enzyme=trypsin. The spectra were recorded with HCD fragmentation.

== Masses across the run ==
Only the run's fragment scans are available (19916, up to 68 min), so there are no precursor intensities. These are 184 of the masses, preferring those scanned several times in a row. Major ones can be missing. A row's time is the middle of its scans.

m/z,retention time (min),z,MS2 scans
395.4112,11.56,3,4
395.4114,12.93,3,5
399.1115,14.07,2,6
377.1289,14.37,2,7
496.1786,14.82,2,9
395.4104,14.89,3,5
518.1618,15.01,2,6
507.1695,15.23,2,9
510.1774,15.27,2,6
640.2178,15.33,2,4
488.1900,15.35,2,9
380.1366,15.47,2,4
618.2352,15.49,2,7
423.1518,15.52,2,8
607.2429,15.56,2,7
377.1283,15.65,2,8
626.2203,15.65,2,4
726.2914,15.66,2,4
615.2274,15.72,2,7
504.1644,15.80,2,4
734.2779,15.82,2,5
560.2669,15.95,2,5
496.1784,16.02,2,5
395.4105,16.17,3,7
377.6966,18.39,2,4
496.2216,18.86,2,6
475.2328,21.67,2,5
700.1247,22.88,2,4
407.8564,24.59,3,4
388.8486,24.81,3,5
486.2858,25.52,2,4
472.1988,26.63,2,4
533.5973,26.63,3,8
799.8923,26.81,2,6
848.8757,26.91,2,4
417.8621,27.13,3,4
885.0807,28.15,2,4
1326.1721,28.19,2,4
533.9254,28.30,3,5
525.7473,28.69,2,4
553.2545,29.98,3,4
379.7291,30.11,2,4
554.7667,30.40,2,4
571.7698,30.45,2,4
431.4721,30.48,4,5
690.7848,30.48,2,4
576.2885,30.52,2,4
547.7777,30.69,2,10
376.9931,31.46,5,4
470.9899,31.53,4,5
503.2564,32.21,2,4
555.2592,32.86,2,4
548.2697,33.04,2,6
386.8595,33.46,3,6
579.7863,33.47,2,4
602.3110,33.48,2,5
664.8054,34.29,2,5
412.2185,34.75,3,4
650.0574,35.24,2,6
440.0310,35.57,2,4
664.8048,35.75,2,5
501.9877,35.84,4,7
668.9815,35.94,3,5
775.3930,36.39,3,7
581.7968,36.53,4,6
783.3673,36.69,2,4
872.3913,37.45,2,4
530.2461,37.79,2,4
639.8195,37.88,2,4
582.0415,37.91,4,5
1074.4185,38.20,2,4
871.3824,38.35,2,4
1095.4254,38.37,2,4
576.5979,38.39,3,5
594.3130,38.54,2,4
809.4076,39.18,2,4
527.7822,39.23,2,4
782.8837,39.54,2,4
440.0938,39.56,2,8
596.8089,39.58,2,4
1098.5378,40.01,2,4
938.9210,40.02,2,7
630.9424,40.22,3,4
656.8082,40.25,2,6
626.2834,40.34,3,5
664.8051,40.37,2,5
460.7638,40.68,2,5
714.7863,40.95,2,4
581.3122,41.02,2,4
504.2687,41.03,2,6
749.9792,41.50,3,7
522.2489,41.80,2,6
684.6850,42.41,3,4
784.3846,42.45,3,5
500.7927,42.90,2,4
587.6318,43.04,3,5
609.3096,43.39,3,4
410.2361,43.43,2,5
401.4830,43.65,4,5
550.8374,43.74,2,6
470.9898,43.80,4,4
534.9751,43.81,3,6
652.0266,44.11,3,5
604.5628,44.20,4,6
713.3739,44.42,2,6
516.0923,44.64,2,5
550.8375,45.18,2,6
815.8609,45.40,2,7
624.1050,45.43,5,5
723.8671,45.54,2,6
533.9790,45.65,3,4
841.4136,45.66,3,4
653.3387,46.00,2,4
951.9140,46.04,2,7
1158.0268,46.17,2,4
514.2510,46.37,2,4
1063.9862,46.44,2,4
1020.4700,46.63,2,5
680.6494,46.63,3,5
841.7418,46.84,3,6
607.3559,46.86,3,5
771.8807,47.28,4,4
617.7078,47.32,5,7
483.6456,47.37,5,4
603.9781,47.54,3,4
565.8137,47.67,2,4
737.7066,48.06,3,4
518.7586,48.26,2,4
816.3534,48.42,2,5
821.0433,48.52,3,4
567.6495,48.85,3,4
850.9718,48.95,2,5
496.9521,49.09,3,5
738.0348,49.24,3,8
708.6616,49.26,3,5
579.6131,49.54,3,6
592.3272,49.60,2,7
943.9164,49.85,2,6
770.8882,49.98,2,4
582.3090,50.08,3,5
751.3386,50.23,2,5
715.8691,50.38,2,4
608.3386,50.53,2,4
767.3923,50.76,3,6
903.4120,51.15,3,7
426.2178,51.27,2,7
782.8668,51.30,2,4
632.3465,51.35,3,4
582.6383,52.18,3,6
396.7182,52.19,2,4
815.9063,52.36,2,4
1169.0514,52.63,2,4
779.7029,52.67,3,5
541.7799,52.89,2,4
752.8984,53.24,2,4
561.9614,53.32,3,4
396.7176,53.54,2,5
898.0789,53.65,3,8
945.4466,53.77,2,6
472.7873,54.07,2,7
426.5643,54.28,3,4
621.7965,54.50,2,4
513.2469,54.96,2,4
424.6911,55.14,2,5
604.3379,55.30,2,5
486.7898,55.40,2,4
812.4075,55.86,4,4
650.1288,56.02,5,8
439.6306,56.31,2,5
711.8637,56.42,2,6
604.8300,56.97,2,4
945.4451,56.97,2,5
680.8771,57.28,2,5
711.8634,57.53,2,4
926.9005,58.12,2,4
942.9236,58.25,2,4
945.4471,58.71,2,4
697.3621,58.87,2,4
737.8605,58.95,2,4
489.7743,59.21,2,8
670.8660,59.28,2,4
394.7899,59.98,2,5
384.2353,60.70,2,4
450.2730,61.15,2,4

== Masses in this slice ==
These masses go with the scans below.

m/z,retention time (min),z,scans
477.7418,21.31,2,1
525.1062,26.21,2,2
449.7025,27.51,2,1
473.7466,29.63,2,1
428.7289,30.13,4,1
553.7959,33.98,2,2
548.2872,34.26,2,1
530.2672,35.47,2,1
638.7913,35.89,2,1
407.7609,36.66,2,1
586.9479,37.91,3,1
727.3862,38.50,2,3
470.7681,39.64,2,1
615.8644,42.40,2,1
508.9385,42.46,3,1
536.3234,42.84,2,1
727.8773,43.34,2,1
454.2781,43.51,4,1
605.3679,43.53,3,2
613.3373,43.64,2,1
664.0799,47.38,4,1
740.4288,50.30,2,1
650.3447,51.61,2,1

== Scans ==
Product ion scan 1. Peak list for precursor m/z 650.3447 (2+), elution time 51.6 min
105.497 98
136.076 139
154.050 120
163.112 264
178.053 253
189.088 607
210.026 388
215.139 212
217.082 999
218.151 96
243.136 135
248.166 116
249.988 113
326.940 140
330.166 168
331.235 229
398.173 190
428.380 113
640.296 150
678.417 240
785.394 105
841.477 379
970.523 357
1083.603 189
Matches:
1. SEIEYYALLAK (0.99)
Labelled peaks:
105.497 98 ?
136.076 139 imm. Y
154.050 120 ?
163.112 264 ?
178.053 253 ?
189.088 607 a2
210.026 388 ?
215.139 212 internal-EI-CO
217.082 999 b2
218.151 96 y2
243.136 135 internal-EI
248.166 116 ?
249.988 113 ?
326.940 140 ?
330.166 168 b3
331.235 229 y3
398.173 190 internal-YYA
428.380 113 ?
640.296 150 ?
678.417 240 y6
785.394 105 ?
841.477 379 y7
970.523 357 y8
1083.603 189 y9

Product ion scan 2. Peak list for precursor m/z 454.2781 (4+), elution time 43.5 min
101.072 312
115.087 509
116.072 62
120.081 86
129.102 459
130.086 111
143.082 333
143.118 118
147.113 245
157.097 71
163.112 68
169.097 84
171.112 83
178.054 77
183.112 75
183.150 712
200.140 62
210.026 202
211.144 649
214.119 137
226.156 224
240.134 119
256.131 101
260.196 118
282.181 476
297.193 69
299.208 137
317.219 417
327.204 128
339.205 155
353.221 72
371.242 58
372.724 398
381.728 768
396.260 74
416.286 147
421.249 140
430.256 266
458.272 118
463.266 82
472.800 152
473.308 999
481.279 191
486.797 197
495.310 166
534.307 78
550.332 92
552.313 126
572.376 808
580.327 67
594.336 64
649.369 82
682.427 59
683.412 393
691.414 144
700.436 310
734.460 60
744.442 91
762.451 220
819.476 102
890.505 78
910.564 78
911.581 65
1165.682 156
Matches:
1. AAPLAPKPGTPLQVGVGLK (0.99)
Labelled peaks:
101.072 312 imm. Q
115.087 509 a2
116.072 62 ?
120.081 86 ?
129.102 459 y1-H2O
130.086 111 y1-NH3
143.082 333 b2
143.118 118 ?
147.113 245 y1
157.097 71 ?
163.112 68 ?
169.097 84 ?
171.112 83 ?
178.054 77 ?
183.112 75 ?
183.150 712 ?
200.140 62 ?
210.026 202 ?
211.144 649 ?
214.119 137 internal-GVG
226.156 224 ?
240.134 119 b3
256.131 101 internal-PGT
260.196 118 y2
282.181 476 internal-APL
297.193 69 internal-APK
299.208 137 y3-H2O
317.219 417 y3
327.204 128 internal-GVGL
339.205 155 internal-PLQ
353.221 72 b4
371.242 58 ?
372.724 398 ?
381.728 768 ?
396.260 74 ?
416.286 147 y4
421.249 140 ?
430.256 266 ?
458.272 118 ?
463.266 82 ?
472.800 152 ?
473.308 999 y5
481.279 191 internal-PKPGT
486.797 197 ?
495.310 166 ?
534.307 78 ?
550.332 92 ?
552.313 126 ?
572.376 808 y6
580.327 67 ?
594.336 64 ?
649.369 82 ?
682.427 59 ?
683.412 393 y7-NH3
691.414 144 ?
700.436 310 y7
734.460 60 ?
744.442 91 ?
762.451 220 ?
819.476 102 ?
890.505 78 ?
910.564 78 y9
911.581 65 ?
1165.682 156 y12

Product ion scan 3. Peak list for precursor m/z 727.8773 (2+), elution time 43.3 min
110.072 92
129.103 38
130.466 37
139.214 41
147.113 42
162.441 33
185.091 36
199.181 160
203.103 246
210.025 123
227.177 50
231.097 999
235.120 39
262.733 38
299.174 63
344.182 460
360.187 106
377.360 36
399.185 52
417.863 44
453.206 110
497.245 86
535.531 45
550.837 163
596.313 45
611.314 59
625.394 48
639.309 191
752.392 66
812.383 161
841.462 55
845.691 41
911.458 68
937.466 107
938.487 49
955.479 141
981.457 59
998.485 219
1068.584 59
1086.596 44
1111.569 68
Matches:
1. TELISVSEVHPSR[+0.9840] (0.85)
2. something else (0.15)
Labelled peaks:
110.072 92 imm. H
129.103 38 ?
130.466 37 ?
139.214 41 ?
147.113 42 ?
162.441 33 ?
185.091 36 internal-PS
199.181 160 ?
203.103 246 a2
210.025 123 ?
227.177 50 ?
231.097 999 b2
235.120 39 internal-HP
262.733 38 ?
299.174 63 ?
344.182 460 b3
360.187 106 y3
377.360 36 ?
399.185 52 ?
417.863 44 ?
453.206 110 internal-SEVH
497.245 86 y4
535.531 45 ?
550.837 163 ?
596.313 45 y5
611.314 59 ?
625.394 48 ?
639.309 191 ?
752.392 66 ?
812.383 161 y7
841.462 55 ?
845.691 41 ?
911.458 68 y8
937.466 107 ?
938.487 49 ?
955.479 141 ?
981.457 59 y9-NH3
998.485 219 y9
1068.584 59 ?
1086.596 44 ?
1111.569 68 y10

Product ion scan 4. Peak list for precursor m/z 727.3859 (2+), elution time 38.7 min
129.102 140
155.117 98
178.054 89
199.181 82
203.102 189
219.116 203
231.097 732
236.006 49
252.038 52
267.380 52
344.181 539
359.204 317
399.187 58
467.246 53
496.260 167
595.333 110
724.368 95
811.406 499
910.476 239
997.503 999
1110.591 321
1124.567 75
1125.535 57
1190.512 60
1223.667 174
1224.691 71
Relative to scan 3, the neutral mass is about 0.98 Da lighter. Shared peaks include that scan's b2 and b3. Shifted by that mass: that scan's y3 to 359.204, y4 to 496.260, y5 to 595.333, y7 to 811.406, y8 to 910.476.
Matches:
1. TELISVSEVHPSR (0.99)
Labelled peaks:
129.102 140 ?
155.117 98 ?
178.054 89 ?
199.181 82 ?
203.102 189 a2
219.116 203 ?
231.097 732 b2
236.006 49 ?
252.038 52 ?
267.380 52 ?
344.181 539 b3
359.204 317 y3
399.187 58 ?
467.246 53 ?
496.260 167 y4
595.333 110 y5
724.368 95 y6
811.406 499 y7
910.476 239 y8
997.503 999 y9
1110.591 321 y10
1124.567 75 ?
1125.535 57 ?
1190.512 60 ?
1223.667 174 y11
1224.691 71 ?

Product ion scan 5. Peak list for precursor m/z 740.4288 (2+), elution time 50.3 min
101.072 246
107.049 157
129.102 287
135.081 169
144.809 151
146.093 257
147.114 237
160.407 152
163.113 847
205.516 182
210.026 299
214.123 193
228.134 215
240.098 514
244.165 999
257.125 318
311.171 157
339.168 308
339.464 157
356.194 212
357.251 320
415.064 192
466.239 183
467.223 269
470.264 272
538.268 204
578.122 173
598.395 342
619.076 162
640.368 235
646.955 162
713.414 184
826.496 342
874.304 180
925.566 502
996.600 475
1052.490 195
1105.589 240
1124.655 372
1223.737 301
Matches:
1. QQVQAVIDAGLLPK (0.99)
Labelled peaks:
101.072 246 a1
107.049 157 ?
129.102 287 y1-H2O
135.081 169 ?
144.809 151 ?
146.093 257 ?
147.114 237 y1
160.407 152 ?
163.113 847 ?
205.516 182 ?
210.026 299 ?
214.123 193 ?
228.134 215 internal-QV
240.098 514 b2-NH3
244.165 999 y2
257.125 318 b2
311.171 157 ?
339.168 308 b3-NH3
339.464 157 ?
356.194 212 b3
357.251 320 y3
415.064 192 ?
466.239 183 b4-H2O
467.223 269 b4-NH3
470.264 272 ?
538.268 204 b5-NH3
578.122 173 ?
598.395 342 y6
619.076 162 ?
640.368 235 ?
646.955 162 ?
713.414 184 y7
826.496 342 y8
874.304 180 ?
925.566 502 y9
996.600 475 y10
1052.490 195 ?
1105.589 240 b11-H2O
1124.655 372 y11
1223.737 301 y12

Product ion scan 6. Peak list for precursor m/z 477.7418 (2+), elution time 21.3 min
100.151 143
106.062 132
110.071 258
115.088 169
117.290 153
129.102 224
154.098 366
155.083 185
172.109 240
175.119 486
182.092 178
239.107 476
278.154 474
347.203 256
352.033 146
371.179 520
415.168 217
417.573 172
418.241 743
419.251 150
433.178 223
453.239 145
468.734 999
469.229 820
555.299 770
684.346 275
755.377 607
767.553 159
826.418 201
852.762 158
Matches:
1. QAAEHAATR (0.99)
Labelled peaks:
100.151 143 ?
106.062 132 ?
110.071 258 imm. H
115.088 169 ?
117.290 153 ?
129.102 224 ?
154.098 366 ?
155.083 185 ?
172.109 240 a2
175.119 486 y1
182.092 178 b2-H2O
239.107 476 ?
278.154 474 y5++
347.203 256 y3
352.033 146 ?
371.179 520 ?
415.168 217 ?
417.573 172 ?
418.241 743 y4
419.251 150 ?
433.178 223 ?
453.239 145 ?
468.734 999 precursor-H2O++
469.229 820 precursor-NH3++
555.299 770 y5
684.346 275 y6
755.377 607 y7
767.553 159 ?
826.418 201 y8
852.762 158 ?

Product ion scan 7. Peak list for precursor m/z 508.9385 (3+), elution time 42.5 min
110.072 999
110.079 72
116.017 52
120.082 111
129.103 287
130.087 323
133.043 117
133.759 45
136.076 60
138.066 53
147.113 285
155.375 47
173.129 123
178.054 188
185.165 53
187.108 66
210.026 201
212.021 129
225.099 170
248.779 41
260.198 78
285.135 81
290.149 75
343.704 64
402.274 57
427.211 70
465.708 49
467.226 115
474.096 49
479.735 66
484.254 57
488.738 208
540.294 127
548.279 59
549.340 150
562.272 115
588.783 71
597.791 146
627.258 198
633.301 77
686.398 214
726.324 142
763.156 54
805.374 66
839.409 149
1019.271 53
Matches:
1. HSIEC[+57.0215]VIHFAALK (0.99)
Labelled peaks:
110.072 999 imm. H
110.079 72 ?
116.017 52 ?
120.082 111 imm. F
129.103 287 y1-H2O
130.087 323 y1-NH3
133.043 117 imm. C(cam)
133.759 45 ?
136.076 60 ?
138.066 53 ?
147.113 285 y1
155.375 47 ?
173.129 123 ?
178.054 188 ?
185.165 53 ?
187.108 66 ?
210.026 201 ?
212.021 129 ?
225.099 170 b2
248.779 41 ?
260.198 78 y2
285.135 81 internal-HF
290.149 75 internal-FAA
343.704 64 y6++
402.274 57 y4
427.211 70 internal-HFAA
465.708 49 ?
467.226 115 b4
474.096 49 ?
479.735 66 b8-H2O++
484.254 57 ?
488.738 208 b8++
540.294 127 ?
548.279 59 ?
549.340 150 y5
562.272 115 b9++
588.783 71 b10-H2O++
597.791 146 b10++
627.258 198 b5
633.301 77 ?
686.398 214 y6
726.324 142 b6
763.156 54 ?
805.374 66 ?
839.409 149 b7
1019.271 53 ?

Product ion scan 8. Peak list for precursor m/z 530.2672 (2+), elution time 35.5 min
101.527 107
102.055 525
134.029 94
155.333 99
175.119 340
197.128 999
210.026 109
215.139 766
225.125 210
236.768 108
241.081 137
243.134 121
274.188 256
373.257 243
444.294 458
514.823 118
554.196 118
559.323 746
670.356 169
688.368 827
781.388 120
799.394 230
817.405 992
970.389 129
Matches:
1. ELEEDAVVR (0.99)
Labelled peaks:
101.527 107 ?
102.055 525 a1
134.029 94 ?
155.333 99 ?
175.119 340 y1
197.128 999 ?
210.026 109 ?
215.139 766 a2
225.125 210 b2-H2O
236.768 108 ?
241.081 137 ?
243.134 121 b2
274.188 256 y2
373.257 243 y3
444.294 458 y4
514.823 118 ?
554.196 118 ?
559.323 746 y5
670.356 169 y6-H2O
688.368 827 y6
781.388 120 ?
799.394 230 y7-H2O
817.405 992 y7
970.389 129 ?

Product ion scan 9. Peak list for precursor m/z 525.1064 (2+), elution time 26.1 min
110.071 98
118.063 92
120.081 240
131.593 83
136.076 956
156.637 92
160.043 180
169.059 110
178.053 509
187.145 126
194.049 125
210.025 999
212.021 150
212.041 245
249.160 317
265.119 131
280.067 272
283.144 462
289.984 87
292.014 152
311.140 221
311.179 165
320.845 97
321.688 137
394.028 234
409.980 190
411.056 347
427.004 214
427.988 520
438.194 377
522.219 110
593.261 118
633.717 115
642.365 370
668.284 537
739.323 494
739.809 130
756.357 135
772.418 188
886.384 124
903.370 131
Matches: not identified

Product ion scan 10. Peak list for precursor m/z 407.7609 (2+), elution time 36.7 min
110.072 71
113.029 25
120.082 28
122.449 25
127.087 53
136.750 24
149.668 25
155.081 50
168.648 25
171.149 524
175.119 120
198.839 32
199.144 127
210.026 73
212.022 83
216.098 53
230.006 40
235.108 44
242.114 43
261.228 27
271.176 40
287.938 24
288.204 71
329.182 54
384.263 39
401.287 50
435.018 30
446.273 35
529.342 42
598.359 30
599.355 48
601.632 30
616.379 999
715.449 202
Matches:
1. VVSQLLR (0.98)
Labelled peaks:
110.072 71 ?
113.029 25 ?
120.082 28 ?
122.449 25 ?
127.087 53 ?
136.750 24 ?
149.668 25 ?
155.081 50 ?
168.648 25 ?
171.149 524 a2
175.119 120 y1
198.839 32 ?
199.144 127 b2
210.026 73 ?
212.022 83 ?
216.098 53 internal-SQ
230.006 40 ?
235.108 44 ?
242.114 43 ?
261.228 27 ?
271.176 40 y2-NH3
287.938 24 ?
288.204 71 y2
329.182 54 internal-SQL
384.263 39 y3-NH3
401.287 50 y3
435.018 30 ?
446.273 35 ?
529.342 42 y4
598.359 30 y5-H2O
599.355 48 y5-NH3
601.632 30 ?
616.379 999 y5
715.449 202 y6

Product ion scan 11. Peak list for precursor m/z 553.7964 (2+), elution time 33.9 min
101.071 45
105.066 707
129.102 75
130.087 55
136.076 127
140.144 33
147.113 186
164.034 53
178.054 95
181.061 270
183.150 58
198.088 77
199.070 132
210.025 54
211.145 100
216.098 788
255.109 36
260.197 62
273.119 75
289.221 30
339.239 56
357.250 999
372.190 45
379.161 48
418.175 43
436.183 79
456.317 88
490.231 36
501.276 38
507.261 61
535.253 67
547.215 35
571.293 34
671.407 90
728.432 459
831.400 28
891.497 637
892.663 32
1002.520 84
Matches:
1. SQYGSQVPLK (0.99)
Labelled peaks:
101.071 45 imm. Q
105.066 707 ?
129.102 75 y1-H2O
130.087 55 y1-NH3
136.076 127 imm. Y
140.144 33 ?
147.113 186 y1
164.034 53 ?
178.054 95 ?
181.061 270 ?
183.150 58 internal-PL-CO
198.088 77 b2-H2O
199.070 132 b2-NH3
210.025 54 ?
211.145 100 internal-PL
216.098 788 b2
255.109 36 internal-GSQ-H2O
260.197 62 y2
273.119 75 internal-GSQ
289.221 30 ?
339.239 56 y3-H2O
357.250 999 y3
372.190 45 internal-GSQV
379.161 48 b3
418.175 43 b4-H2O
436.183 79 b4
456.317 88 y4
490.231 36 ?
501.276 38 y9-H2O++
507.261 61 ?
535.253 67 ?
547.215 35 ?
571.293 34 ?
671.407 90 y6
728.432 459 y7
831.400 28 ?
891.497 637 y8
892.663 32 ?
1002.520 84 y9-NH3

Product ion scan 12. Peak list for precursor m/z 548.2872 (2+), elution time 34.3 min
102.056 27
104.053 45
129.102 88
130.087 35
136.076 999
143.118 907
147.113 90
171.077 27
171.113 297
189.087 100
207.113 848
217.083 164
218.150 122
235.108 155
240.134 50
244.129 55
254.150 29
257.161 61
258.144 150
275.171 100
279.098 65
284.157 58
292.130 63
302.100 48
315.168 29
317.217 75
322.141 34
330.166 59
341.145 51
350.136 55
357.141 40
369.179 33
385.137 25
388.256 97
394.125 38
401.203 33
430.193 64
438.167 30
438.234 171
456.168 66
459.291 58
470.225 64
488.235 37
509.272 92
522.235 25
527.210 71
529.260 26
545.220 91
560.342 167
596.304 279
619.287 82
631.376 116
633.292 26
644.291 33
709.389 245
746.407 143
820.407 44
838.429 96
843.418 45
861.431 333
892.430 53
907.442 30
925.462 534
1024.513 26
Matches:
1. AVSELSAYQK (0.99)
Labelled peaks:
102.056 27 imm. E
104.053 45 ?
129.102 88 y1-H2O
130.087 35 y1-NH3
136.076 999 imm. Y
143.118 907 a2
147.113 90 y1
171.077 27 ?
171.113 297 b2
189.087 100 internal-SE-CO
207.113 848 internal-AY-CO
217.083 164 internal-SE
218.150 122 ?
235.108 155 internal-AY
240.134 50 b3-H2O
244.129 55 ?
254.150 29 ?
257.161 61 y2-H2O
258.144 150 b3
275.171 100 y2
279.098 65 ?
284.157 58 ?
292.130 63 internal-YQ
302.100 48 ?
315.168 29 ?
317.217 75 ?
322.141 34 internal-SAY
330.166 59 internal-SEL
341.145 51 ?
350.136 55 ?
357.141 40 ?
369.179 33 b4-H2O
385.137 25 ?
388.256 97 ?
394.125 38 ?
401.203 33 internal-ELSA
430.193 64 ?
438.167 30 ?
438.234 171 y3
456.168 66 ?
459.291 58 ?
470.225 64 ?
488.235 37 ?
509.272 92 y4
522.235 25 ?
527.210 71 ?
529.260 26 ?
545.220 91 ?
560.342 167 ?
596.304 279 y5
619.287 82 ?
631.376 116 ?
633.292 26 ?
644.291 33 ?
709.389 245 y6
746.407 143 ?
820.407 44 ?
838.429 96 y7
843.418 45 ?
861.431 333 ?
892.430 53 ?
907.442 30 ?
925.462 534 y8
1024.513 26 ?

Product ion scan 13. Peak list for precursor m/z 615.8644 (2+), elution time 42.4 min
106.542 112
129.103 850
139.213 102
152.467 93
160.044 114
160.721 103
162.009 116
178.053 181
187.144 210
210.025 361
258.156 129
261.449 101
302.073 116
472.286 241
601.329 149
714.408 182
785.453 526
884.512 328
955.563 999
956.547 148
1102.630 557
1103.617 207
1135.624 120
Matches:
1. KFAVALESIPR (0.99)
Labelled peaks:
106.542 112 ?
129.103 850 ?
139.213 102 ?
152.467 93 ?
160.044 114 ?
160.721 103 ?
162.009 116 ?
178.053 181 ?
187.144 210 ?
210.025 361 ?
258.156 129 b2-H2O
261.449 101 ?
302.073 116 ?
472.286 241 y4
601.329 149 y5
714.408 182 y6
785.453 526 y7
884.512 328 y8
955.563 999 y9
956.547 148 ?
1102.630 557 y10
1103.617 207 ?
1135.624 120 ?

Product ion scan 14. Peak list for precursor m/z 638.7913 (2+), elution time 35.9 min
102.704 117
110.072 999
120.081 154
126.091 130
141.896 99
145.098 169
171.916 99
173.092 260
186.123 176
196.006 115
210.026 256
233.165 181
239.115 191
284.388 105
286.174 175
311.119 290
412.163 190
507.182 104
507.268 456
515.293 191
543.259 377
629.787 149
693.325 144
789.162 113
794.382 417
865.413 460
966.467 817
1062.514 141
Matches:
1. [+42.0106]-MHTATADGQFR (0.99)
Labelled peaks:
102.704 117 ?
110.072 999 imm. H
120.081 154 imm. F
126.091 130 ?
141.896 99 ?
145.098 169 internal-TA-CO
171.916 99 ?
173.092 260 internal-TA
186.123 176 ?
196.006 115 ?
210.026 256 ?
233.165 181 ?
239.115 191 internal-HT
284.388 105 ?
286.174 175 ?
311.119 290 b2
412.163 190 b3
507.182 104 ?
507.268 456 y4
515.293 191 ?
543.259 377 y10-H2O++
629.787 149 precursor-H2O++
693.325 144 y6
789.162 113 ?
794.382 417 y7
865.413 460 y8
966.467 817 y9
1062.514 141 ?

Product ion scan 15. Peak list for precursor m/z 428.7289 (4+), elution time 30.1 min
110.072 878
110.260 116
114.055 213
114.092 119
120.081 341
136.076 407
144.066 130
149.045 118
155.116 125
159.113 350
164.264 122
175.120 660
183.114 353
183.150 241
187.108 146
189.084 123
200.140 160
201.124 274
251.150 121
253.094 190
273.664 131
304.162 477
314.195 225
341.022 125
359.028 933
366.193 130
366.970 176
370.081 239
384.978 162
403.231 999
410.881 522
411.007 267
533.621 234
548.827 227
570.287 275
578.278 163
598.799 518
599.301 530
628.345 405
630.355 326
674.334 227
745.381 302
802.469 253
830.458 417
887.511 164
Matches:
1. [+42.0106]-AVRPQHVHDGGIVER (0.99)
Labelled peaks:
110.072 878 imm. H
110.260 116 ?
114.055 213 b1
114.092 119 ?
120.081 341 ?
136.076 407 ?
144.066 130 ?
149.045 118 ?
155.116 125 ?
159.113 350 ?
164.264 122 ?
175.120 660 y1
183.114 353 ?
183.150 241 ?
187.108 146 ?
189.084 123 ?
200.140 160 ?
201.124 274 ?
251.150 121 ?
253.094 190 ?
273.664 131 ?
304.162 477 y2
314.195 225 ?
341.022 125 ?
359.028 933 ?
366.193 130 ?
366.970 176 ?
370.081 239 ?
384.978 162 ?
403.231 999 y3
410.881 522 ?
411.007 267 ?
533.621 234 y14+++
548.827 227 ?
570.287 275 b10++
578.278 163 ?
598.799 518 b11++
599.301 530 internal-PQHVH
628.345 405 ?
630.355 326 y6
674.334 227 ?
745.381 302 y7
802.469 253 a7
830.458 417 b7
887.511 164 ?

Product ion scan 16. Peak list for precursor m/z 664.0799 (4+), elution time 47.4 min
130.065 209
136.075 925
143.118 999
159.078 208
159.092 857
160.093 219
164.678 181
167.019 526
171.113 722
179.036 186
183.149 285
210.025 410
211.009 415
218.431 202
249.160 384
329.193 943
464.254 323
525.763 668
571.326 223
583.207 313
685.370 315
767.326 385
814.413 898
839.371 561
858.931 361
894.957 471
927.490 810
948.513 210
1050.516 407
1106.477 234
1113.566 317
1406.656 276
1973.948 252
Matches:
1. VADTDGGHLAPLEYTWLENNKPGR (0.90)
Labelled peaks:
130.065 209 ?
136.075 925 imm. Y
143.118 999 a2
159.078 208 ?
159.092 857 imm. W
160.093 219 imm. W 13C
164.678 181 ?
167.019 526 ?
171.113 722 b2
179.036 186 ?
183.149 285 ?
210.025 410 ?
211.009 415 ?
218.431 202 ?
249.160 384 ?
329.193 943 y3
464.254 323 y8++
525.763 668 ?
571.326 223 y5
583.207 313 ?
685.370 315 y6
767.326 385 ?
814.413 898 y7
839.371 561 ?
858.931 361 y14++
894.957 471 ?
927.490 810 y8
948.513 210 ?
1050.516 407 ?
1106.477 234 ?
1113.566 317 y9
1406.656 276 ?
1973.948 252 ?

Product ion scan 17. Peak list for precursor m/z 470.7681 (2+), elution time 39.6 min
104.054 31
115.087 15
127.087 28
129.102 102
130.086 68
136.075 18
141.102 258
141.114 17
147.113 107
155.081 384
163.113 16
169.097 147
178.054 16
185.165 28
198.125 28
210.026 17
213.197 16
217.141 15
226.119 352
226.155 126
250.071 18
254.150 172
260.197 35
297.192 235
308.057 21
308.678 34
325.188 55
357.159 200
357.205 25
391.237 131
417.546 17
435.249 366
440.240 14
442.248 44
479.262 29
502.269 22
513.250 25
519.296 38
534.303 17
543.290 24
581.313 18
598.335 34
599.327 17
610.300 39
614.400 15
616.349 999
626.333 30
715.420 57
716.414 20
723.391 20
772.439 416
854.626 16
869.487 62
Matches:
1. APGVPQMLK (0.99)
Labelled peaks:
104.054 31 imm. M
115.087 15 ?
127.087 28 internal-PG-CO
129.102 102 y1-H2O
130.086 68 y1-NH3
136.075 18 ?
141.102 258 a2
141.114 17 ?
147.113 107 y1
155.081 384 internal-PG
163.113 16 ?
169.097 147 b2
178.054 16 ?
185.165 28 ?
198.125 28 a3
210.026 17 ?
213.197 16 ?
217.141 15 ?
226.119 352 b3
226.155 126 ?
250.071 18 ?
254.150 172 internal-PGV
260.197 35 y2
297.192 235 a4
308.057 21 ?
308.678 34 y5++
325.188 55 b4
357.159 200 internal-PQM
357.205 25 ?
391.237 131 y3
417.546 17 ?
435.249 366 y8++
440.240 14 ?
442.248 44 ?
479.262 29 internal-PGVPQ
502.269 22 y4-NH3
513.250 25 ?
519.296 38 y4
534.303 17 ?
543.290 24 ?
581.313 18 ?
598.335 34 ?
599.327 17 y5-NH3
610.300 39 internal-PGVPQM
614.400 15 ?
616.349 999 y5
626.333 30 ?
715.420 57 y6
716.414 20 ?
723.391 20 ?
772.439 416 y7
854.626 16 ?
869.487 62 y8

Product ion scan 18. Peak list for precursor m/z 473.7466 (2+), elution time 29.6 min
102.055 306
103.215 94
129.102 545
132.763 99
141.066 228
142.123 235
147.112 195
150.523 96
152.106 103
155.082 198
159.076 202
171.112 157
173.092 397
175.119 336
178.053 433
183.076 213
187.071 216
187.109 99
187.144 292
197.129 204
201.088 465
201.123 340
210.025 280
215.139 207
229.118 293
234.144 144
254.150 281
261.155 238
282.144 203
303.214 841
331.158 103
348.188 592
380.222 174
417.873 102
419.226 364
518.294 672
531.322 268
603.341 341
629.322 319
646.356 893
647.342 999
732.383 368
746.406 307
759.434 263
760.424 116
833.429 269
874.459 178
Matches:
1. EAVEGLSNK (0.95)
Labelled peaks:
102.055 306 a1
103.215 94 ?
129.102 545 y1-H2O
132.763 99 ?
141.066 228 ?
142.123 235 ?
147.112 195 y1
150.523 96 ?
152.106 103 ?
155.082 198 ?
159.076 202 ?
171.112 157 ?
173.092 397 a2
175.119 336 ?
178.053 433 ?
183.076 213 b2-H2O
187.071 216 ?
187.109 99 ?
187.144 292 ?
197.129 204 ?
201.088 465 b2
201.123 340 ?
210.025 280 ?
215.139 207 ?
229.118 293 ?
234.144 144 ?
254.150 281 ?
261.155 238 y2
282.144 203 b3-H2O
303.214 841 ?
331.158 103 y3-NH3
348.188 592 y3
380.222 174 ?
417.873 102 ?
419.226 364 ?
518.294 672 y5
531.322 268 ?
603.341 341 ?
629.322 319 y6-H2O
646.356 893 ?
647.342 999 y6
732.383 368 ?
746.406 307 y7
759.434 263 ?
760.424 116 ?
833.429 269 ?
874.459 178 ?

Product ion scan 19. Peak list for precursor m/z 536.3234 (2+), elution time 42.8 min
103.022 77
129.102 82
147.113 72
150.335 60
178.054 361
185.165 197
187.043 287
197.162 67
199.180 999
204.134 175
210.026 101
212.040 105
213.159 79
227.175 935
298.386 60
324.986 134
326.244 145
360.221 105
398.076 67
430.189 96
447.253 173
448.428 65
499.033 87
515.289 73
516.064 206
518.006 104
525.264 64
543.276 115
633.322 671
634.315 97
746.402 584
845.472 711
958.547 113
Matches:
1. ILVIGESGVGK (0.99)
Labelled peaks:
103.022 77 ?
129.102 82 y1-H2O
147.113 72 y1
150.335 60 ?
178.054 361 ?
185.165 197 internal-LV-CO
187.043 287 ?
197.162 67 ?
199.180 999 a2
204.134 175 y2
210.026 101 ?
212.040 105 ?
213.159 79 internal-LV
227.175 935 b2
298.386 60 ?
324.986 134 ?
326.244 145 b3
360.221 105 y4
398.076 67 ?
430.189 96 ?
447.253 173 y5
448.428 65 ?
499.033 87 ?
515.289 73 ?
516.064 206 ?
518.006 104 ?
525.264 64 ?
543.276 115 ?
633.322 671 y7
634.315 97 ?
746.402 584 y8
845.472 711 y9
958.547 113 y10

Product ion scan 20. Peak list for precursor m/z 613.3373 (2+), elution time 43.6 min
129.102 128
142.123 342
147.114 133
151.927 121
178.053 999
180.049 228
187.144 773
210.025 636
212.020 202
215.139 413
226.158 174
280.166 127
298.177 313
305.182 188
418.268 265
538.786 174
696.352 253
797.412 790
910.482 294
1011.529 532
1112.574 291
Matches:
1. ITTITYDLSAK (0.99)
Labelled peaks:
129.102 128 y1-H2O
142.123 342 ?
147.114 133 y1
151.927 121 ?
178.053 999 ?
180.049 228 ?
187.144 773 a2
210.025 636 ?
212.020 202 ?
215.139 413 b2
226.158 174 ?
280.166 127 ?
298.177 313 b3-H2O
305.182 188 y3
418.268 265 y4
538.786 174 ?
696.352 253 y6
797.412 790 y7
910.482 294 y8
1011.529 532 y9
1112.574 291 y10

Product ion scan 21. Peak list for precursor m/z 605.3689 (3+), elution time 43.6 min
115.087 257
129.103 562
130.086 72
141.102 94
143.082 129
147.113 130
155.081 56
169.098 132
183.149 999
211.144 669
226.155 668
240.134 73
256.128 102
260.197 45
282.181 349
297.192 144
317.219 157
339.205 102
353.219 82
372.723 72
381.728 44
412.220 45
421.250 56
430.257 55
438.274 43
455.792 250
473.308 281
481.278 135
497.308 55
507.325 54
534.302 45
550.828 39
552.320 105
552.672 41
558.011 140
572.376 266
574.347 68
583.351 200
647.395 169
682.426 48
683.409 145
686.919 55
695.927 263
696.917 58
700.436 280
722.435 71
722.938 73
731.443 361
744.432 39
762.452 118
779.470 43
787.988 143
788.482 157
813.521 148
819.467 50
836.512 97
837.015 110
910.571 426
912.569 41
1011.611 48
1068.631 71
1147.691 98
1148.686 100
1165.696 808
The same neutral mass as scan 2, at another charge and at about the same time. Recurring here: that scan's y1, y2, y3, y5, y6, y7, y9 and y12.
Matches:
1. AAPLAPKPGTPLQVGVGLK (0.99)
Labelled peaks:
115.087 257 a2
129.103 562 y1-H2O
130.086 72 y1-NH3
141.102 94 internal-AP-CO
143.082 129 b2
147.113 130 y1
155.081 56 internal-PG
169.098 132 internal-AP
183.149 999 internal-PL-CO
211.144 669 internal-PL
226.155 668 internal-PK
240.134 73 b3
256.128 102 internal-PGT
260.197 45 y2
282.181 349 internal-APL
297.192 144 internal-APK
317.219 157 y3
339.205 102 internal-PLQ
353.219 82 b4
372.723 72 ?
381.728 44 ?
412.220 45 ?
421.250 56 ?
430.257 55 ?
438.274 43 internal-PLQV
455.792 250 y9++
473.308 281 y5
481.278 135 internal-PKPGT
497.308 55 y10-H2O++
507.325 54 ?
534.302 45 ?
550.828 39 ?
552.320 105 ?
552.672 41 ?
558.011 140 y17+++
572.376 266 y6
574.347 68 y12-H2O++
583.351 200 y12++
647.395 169 y13++
682.426 48 ?
683.409 145 y7-NH3
686.919 55 y14-H2O++
695.927 263 y14++
696.917 58 ?
700.436 280 y7
722.435 71 y15-H2O++
722.938 73 y15-NH3++
731.443 361 y15++
744.432 39 ?
762.452 118 ?
779.470 43 y16-NH3++
787.988 143 y16++
788.482 157 ?
813.521 148 y8
819.467 50 ?
836.512 97 y17++
837.015 110 y17++ 13C
910.571 426 y9
912.569 41 ?
1011.611 48 y10
1068.631 71 y11
1147.691 98 y12-H2O
1148.686 100 y12-H2O 13C
1165.696 808 y12

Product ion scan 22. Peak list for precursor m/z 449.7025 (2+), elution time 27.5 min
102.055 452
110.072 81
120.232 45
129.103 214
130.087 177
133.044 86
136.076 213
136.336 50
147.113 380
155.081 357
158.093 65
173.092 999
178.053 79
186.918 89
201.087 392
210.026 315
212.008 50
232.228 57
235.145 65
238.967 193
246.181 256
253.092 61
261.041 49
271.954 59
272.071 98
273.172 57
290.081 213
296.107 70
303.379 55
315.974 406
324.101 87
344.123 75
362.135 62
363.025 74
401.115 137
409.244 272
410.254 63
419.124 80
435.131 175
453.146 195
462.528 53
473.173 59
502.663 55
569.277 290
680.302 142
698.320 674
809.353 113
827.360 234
Matches:
1. AEEC[+57.0215]YVK (0.98)
Labelled peaks:
102.055 452 imm. E
110.072 81 ?
120.232 45 ?
129.103 214 y1-H2O
130.087 177 y1-NH3
133.044 86 imm. C(cam)
136.076 213 imm. Y
136.336 50 ?
147.113 380 y1
155.081 357 ?
158.093 65 ?
173.092 999 a2
178.053 79 ?
186.918 89 ?
201.087 392 b2
210.026 315 ?
212.008 50 ?
232.228 57 ?
235.145 65 ?
238.967 193 ?
246.181 256 y2
253.092 61 ?
261.041 49 ?
271.954 59 ?
272.071 98 internal-EC[+57.0215]-H2O
273.172 57 ?
290.081 213 internal-EC[+57.0215]
296.107 70 internal-C[+57.0215]Y-CO
303.379 55 ?
315.974 406 ?
324.101 87 internal-C[+57.0215]Y
344.123 75 ?
362.135 62 ?
363.025 74 ?
401.115 137 internal-EEC[+57.0215]-H2O
409.244 272 y3
410.254 63 ?
419.124 80 internal-EEC[+57.0215]
435.131 175 internal-EC[+57.0215]Y-H2O
453.146 195 internal-EC[+57.0215]Y
462.528 53 ?
473.173 59 ?
502.663 55 ?
569.277 290 y4
680.302 142 y5-H2O
698.320 674 y5
809.353 113 y6-H2O
827.360 234 y6

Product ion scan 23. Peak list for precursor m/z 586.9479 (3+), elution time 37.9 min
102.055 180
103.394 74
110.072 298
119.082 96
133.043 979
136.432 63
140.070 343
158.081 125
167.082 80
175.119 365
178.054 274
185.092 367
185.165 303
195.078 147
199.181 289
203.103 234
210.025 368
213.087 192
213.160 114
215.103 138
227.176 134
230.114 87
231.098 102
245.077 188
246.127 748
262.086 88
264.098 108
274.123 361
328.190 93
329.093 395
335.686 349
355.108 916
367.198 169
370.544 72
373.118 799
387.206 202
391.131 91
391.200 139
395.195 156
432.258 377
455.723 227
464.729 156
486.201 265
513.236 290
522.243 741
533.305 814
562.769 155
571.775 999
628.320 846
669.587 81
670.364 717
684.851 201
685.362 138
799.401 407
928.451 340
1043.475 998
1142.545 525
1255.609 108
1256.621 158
Matches:
1. ETC[+57.0215]LLVDEEHTSAVR (0.99)
Labelled peaks:
102.055 180 a1
103.394 74 ?
110.072 298 imm. H
119.082 96 ?
133.043 979 imm. C(cam)
136.432 63 ?
140.070 343 ?
158.081 125 ?
167.082 80 ?
175.119 365 y1
178.054 274 ?
185.092 367 ?
185.165 303 internal-LV-CO
195.078 147 ?
199.181 289 internal-LL-CO
203.103 234 a2
210.025 368 ?
213.087 192 b2-H2O
213.160 114 internal-LV
215.103 138 internal-VD
227.176 134 internal-LL
230.114 87 ?
231.098 102 b2
245.077 188 internal-DE
246.127 748 internal-C[+57.0215]L-CO
262.086 88 internal-TC[+57.0215]
264.098 108 ?
274.123 361 internal-C[+57.0215]L
328.190 93 internal-LVD
329.093 395 ?
335.686 349 y6++
355.108 916 ?
367.198 169 ?
370.544 72 ?
373.118 799 b3-H2O
387.206 202 internal-C[+57.0215]LL
391.131 91 b3
391.200 139 y7-H2O++
395.195 156 ?
432.258 377 y4
455.723 227 y8-H2O++
464.729 156 y8++
486.201 265 b4-H2O
513.236 290 y9-H2O++
522.243 741 y9++
533.305 814 y5
562.769 155 y10-H2O++
571.775 999 y10++
628.320 846 y11++
669.587 81 ?
670.364 717 y6
684.851 201 ?
685.362 138 ?
799.401 407 y7
928.451 340 y8
1043.475 998 y9
1142.545 525 y10
1255.609 108 ?
1256.621 158 ?

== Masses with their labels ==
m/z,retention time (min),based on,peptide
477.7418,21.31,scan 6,QAAEHAATR
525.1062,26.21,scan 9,unassigned
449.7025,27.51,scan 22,AEEC[+57.0215]YVK
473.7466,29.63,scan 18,EAVEGLSNK
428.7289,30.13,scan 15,[+42.0106]-AVRPQHVHDGGIVER
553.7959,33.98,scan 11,SQYGSQVPLK
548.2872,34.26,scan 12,AVSELSAYQK
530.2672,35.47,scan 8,ELEEDAVVR
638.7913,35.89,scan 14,[+42.0106]-MHTATADGQFR
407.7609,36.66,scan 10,VVSQLLR
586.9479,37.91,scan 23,ETC[+57.0215]LLVDEEHTSAVR
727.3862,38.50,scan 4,TELISVSEVHPSR
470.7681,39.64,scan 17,APGVPQMLK
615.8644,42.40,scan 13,KFAVALESIPR
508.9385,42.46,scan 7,HSIEC[+57.0215]VIHFAALK
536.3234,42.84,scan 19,ILVIGESGVGK
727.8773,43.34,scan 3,TELISVSEVHPSR[+0.9840]
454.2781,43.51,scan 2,AAPLAPKPGTPLQVGVGLK
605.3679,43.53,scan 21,AAPLAPKPGTPLQVGVGLK
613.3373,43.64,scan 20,ITTITYDLSAK
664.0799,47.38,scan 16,VADTDGGHLAPLEYTWLENNKPGR
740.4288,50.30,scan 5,QQVQAVIDAGLLPK
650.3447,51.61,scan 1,SEIEYYALLAK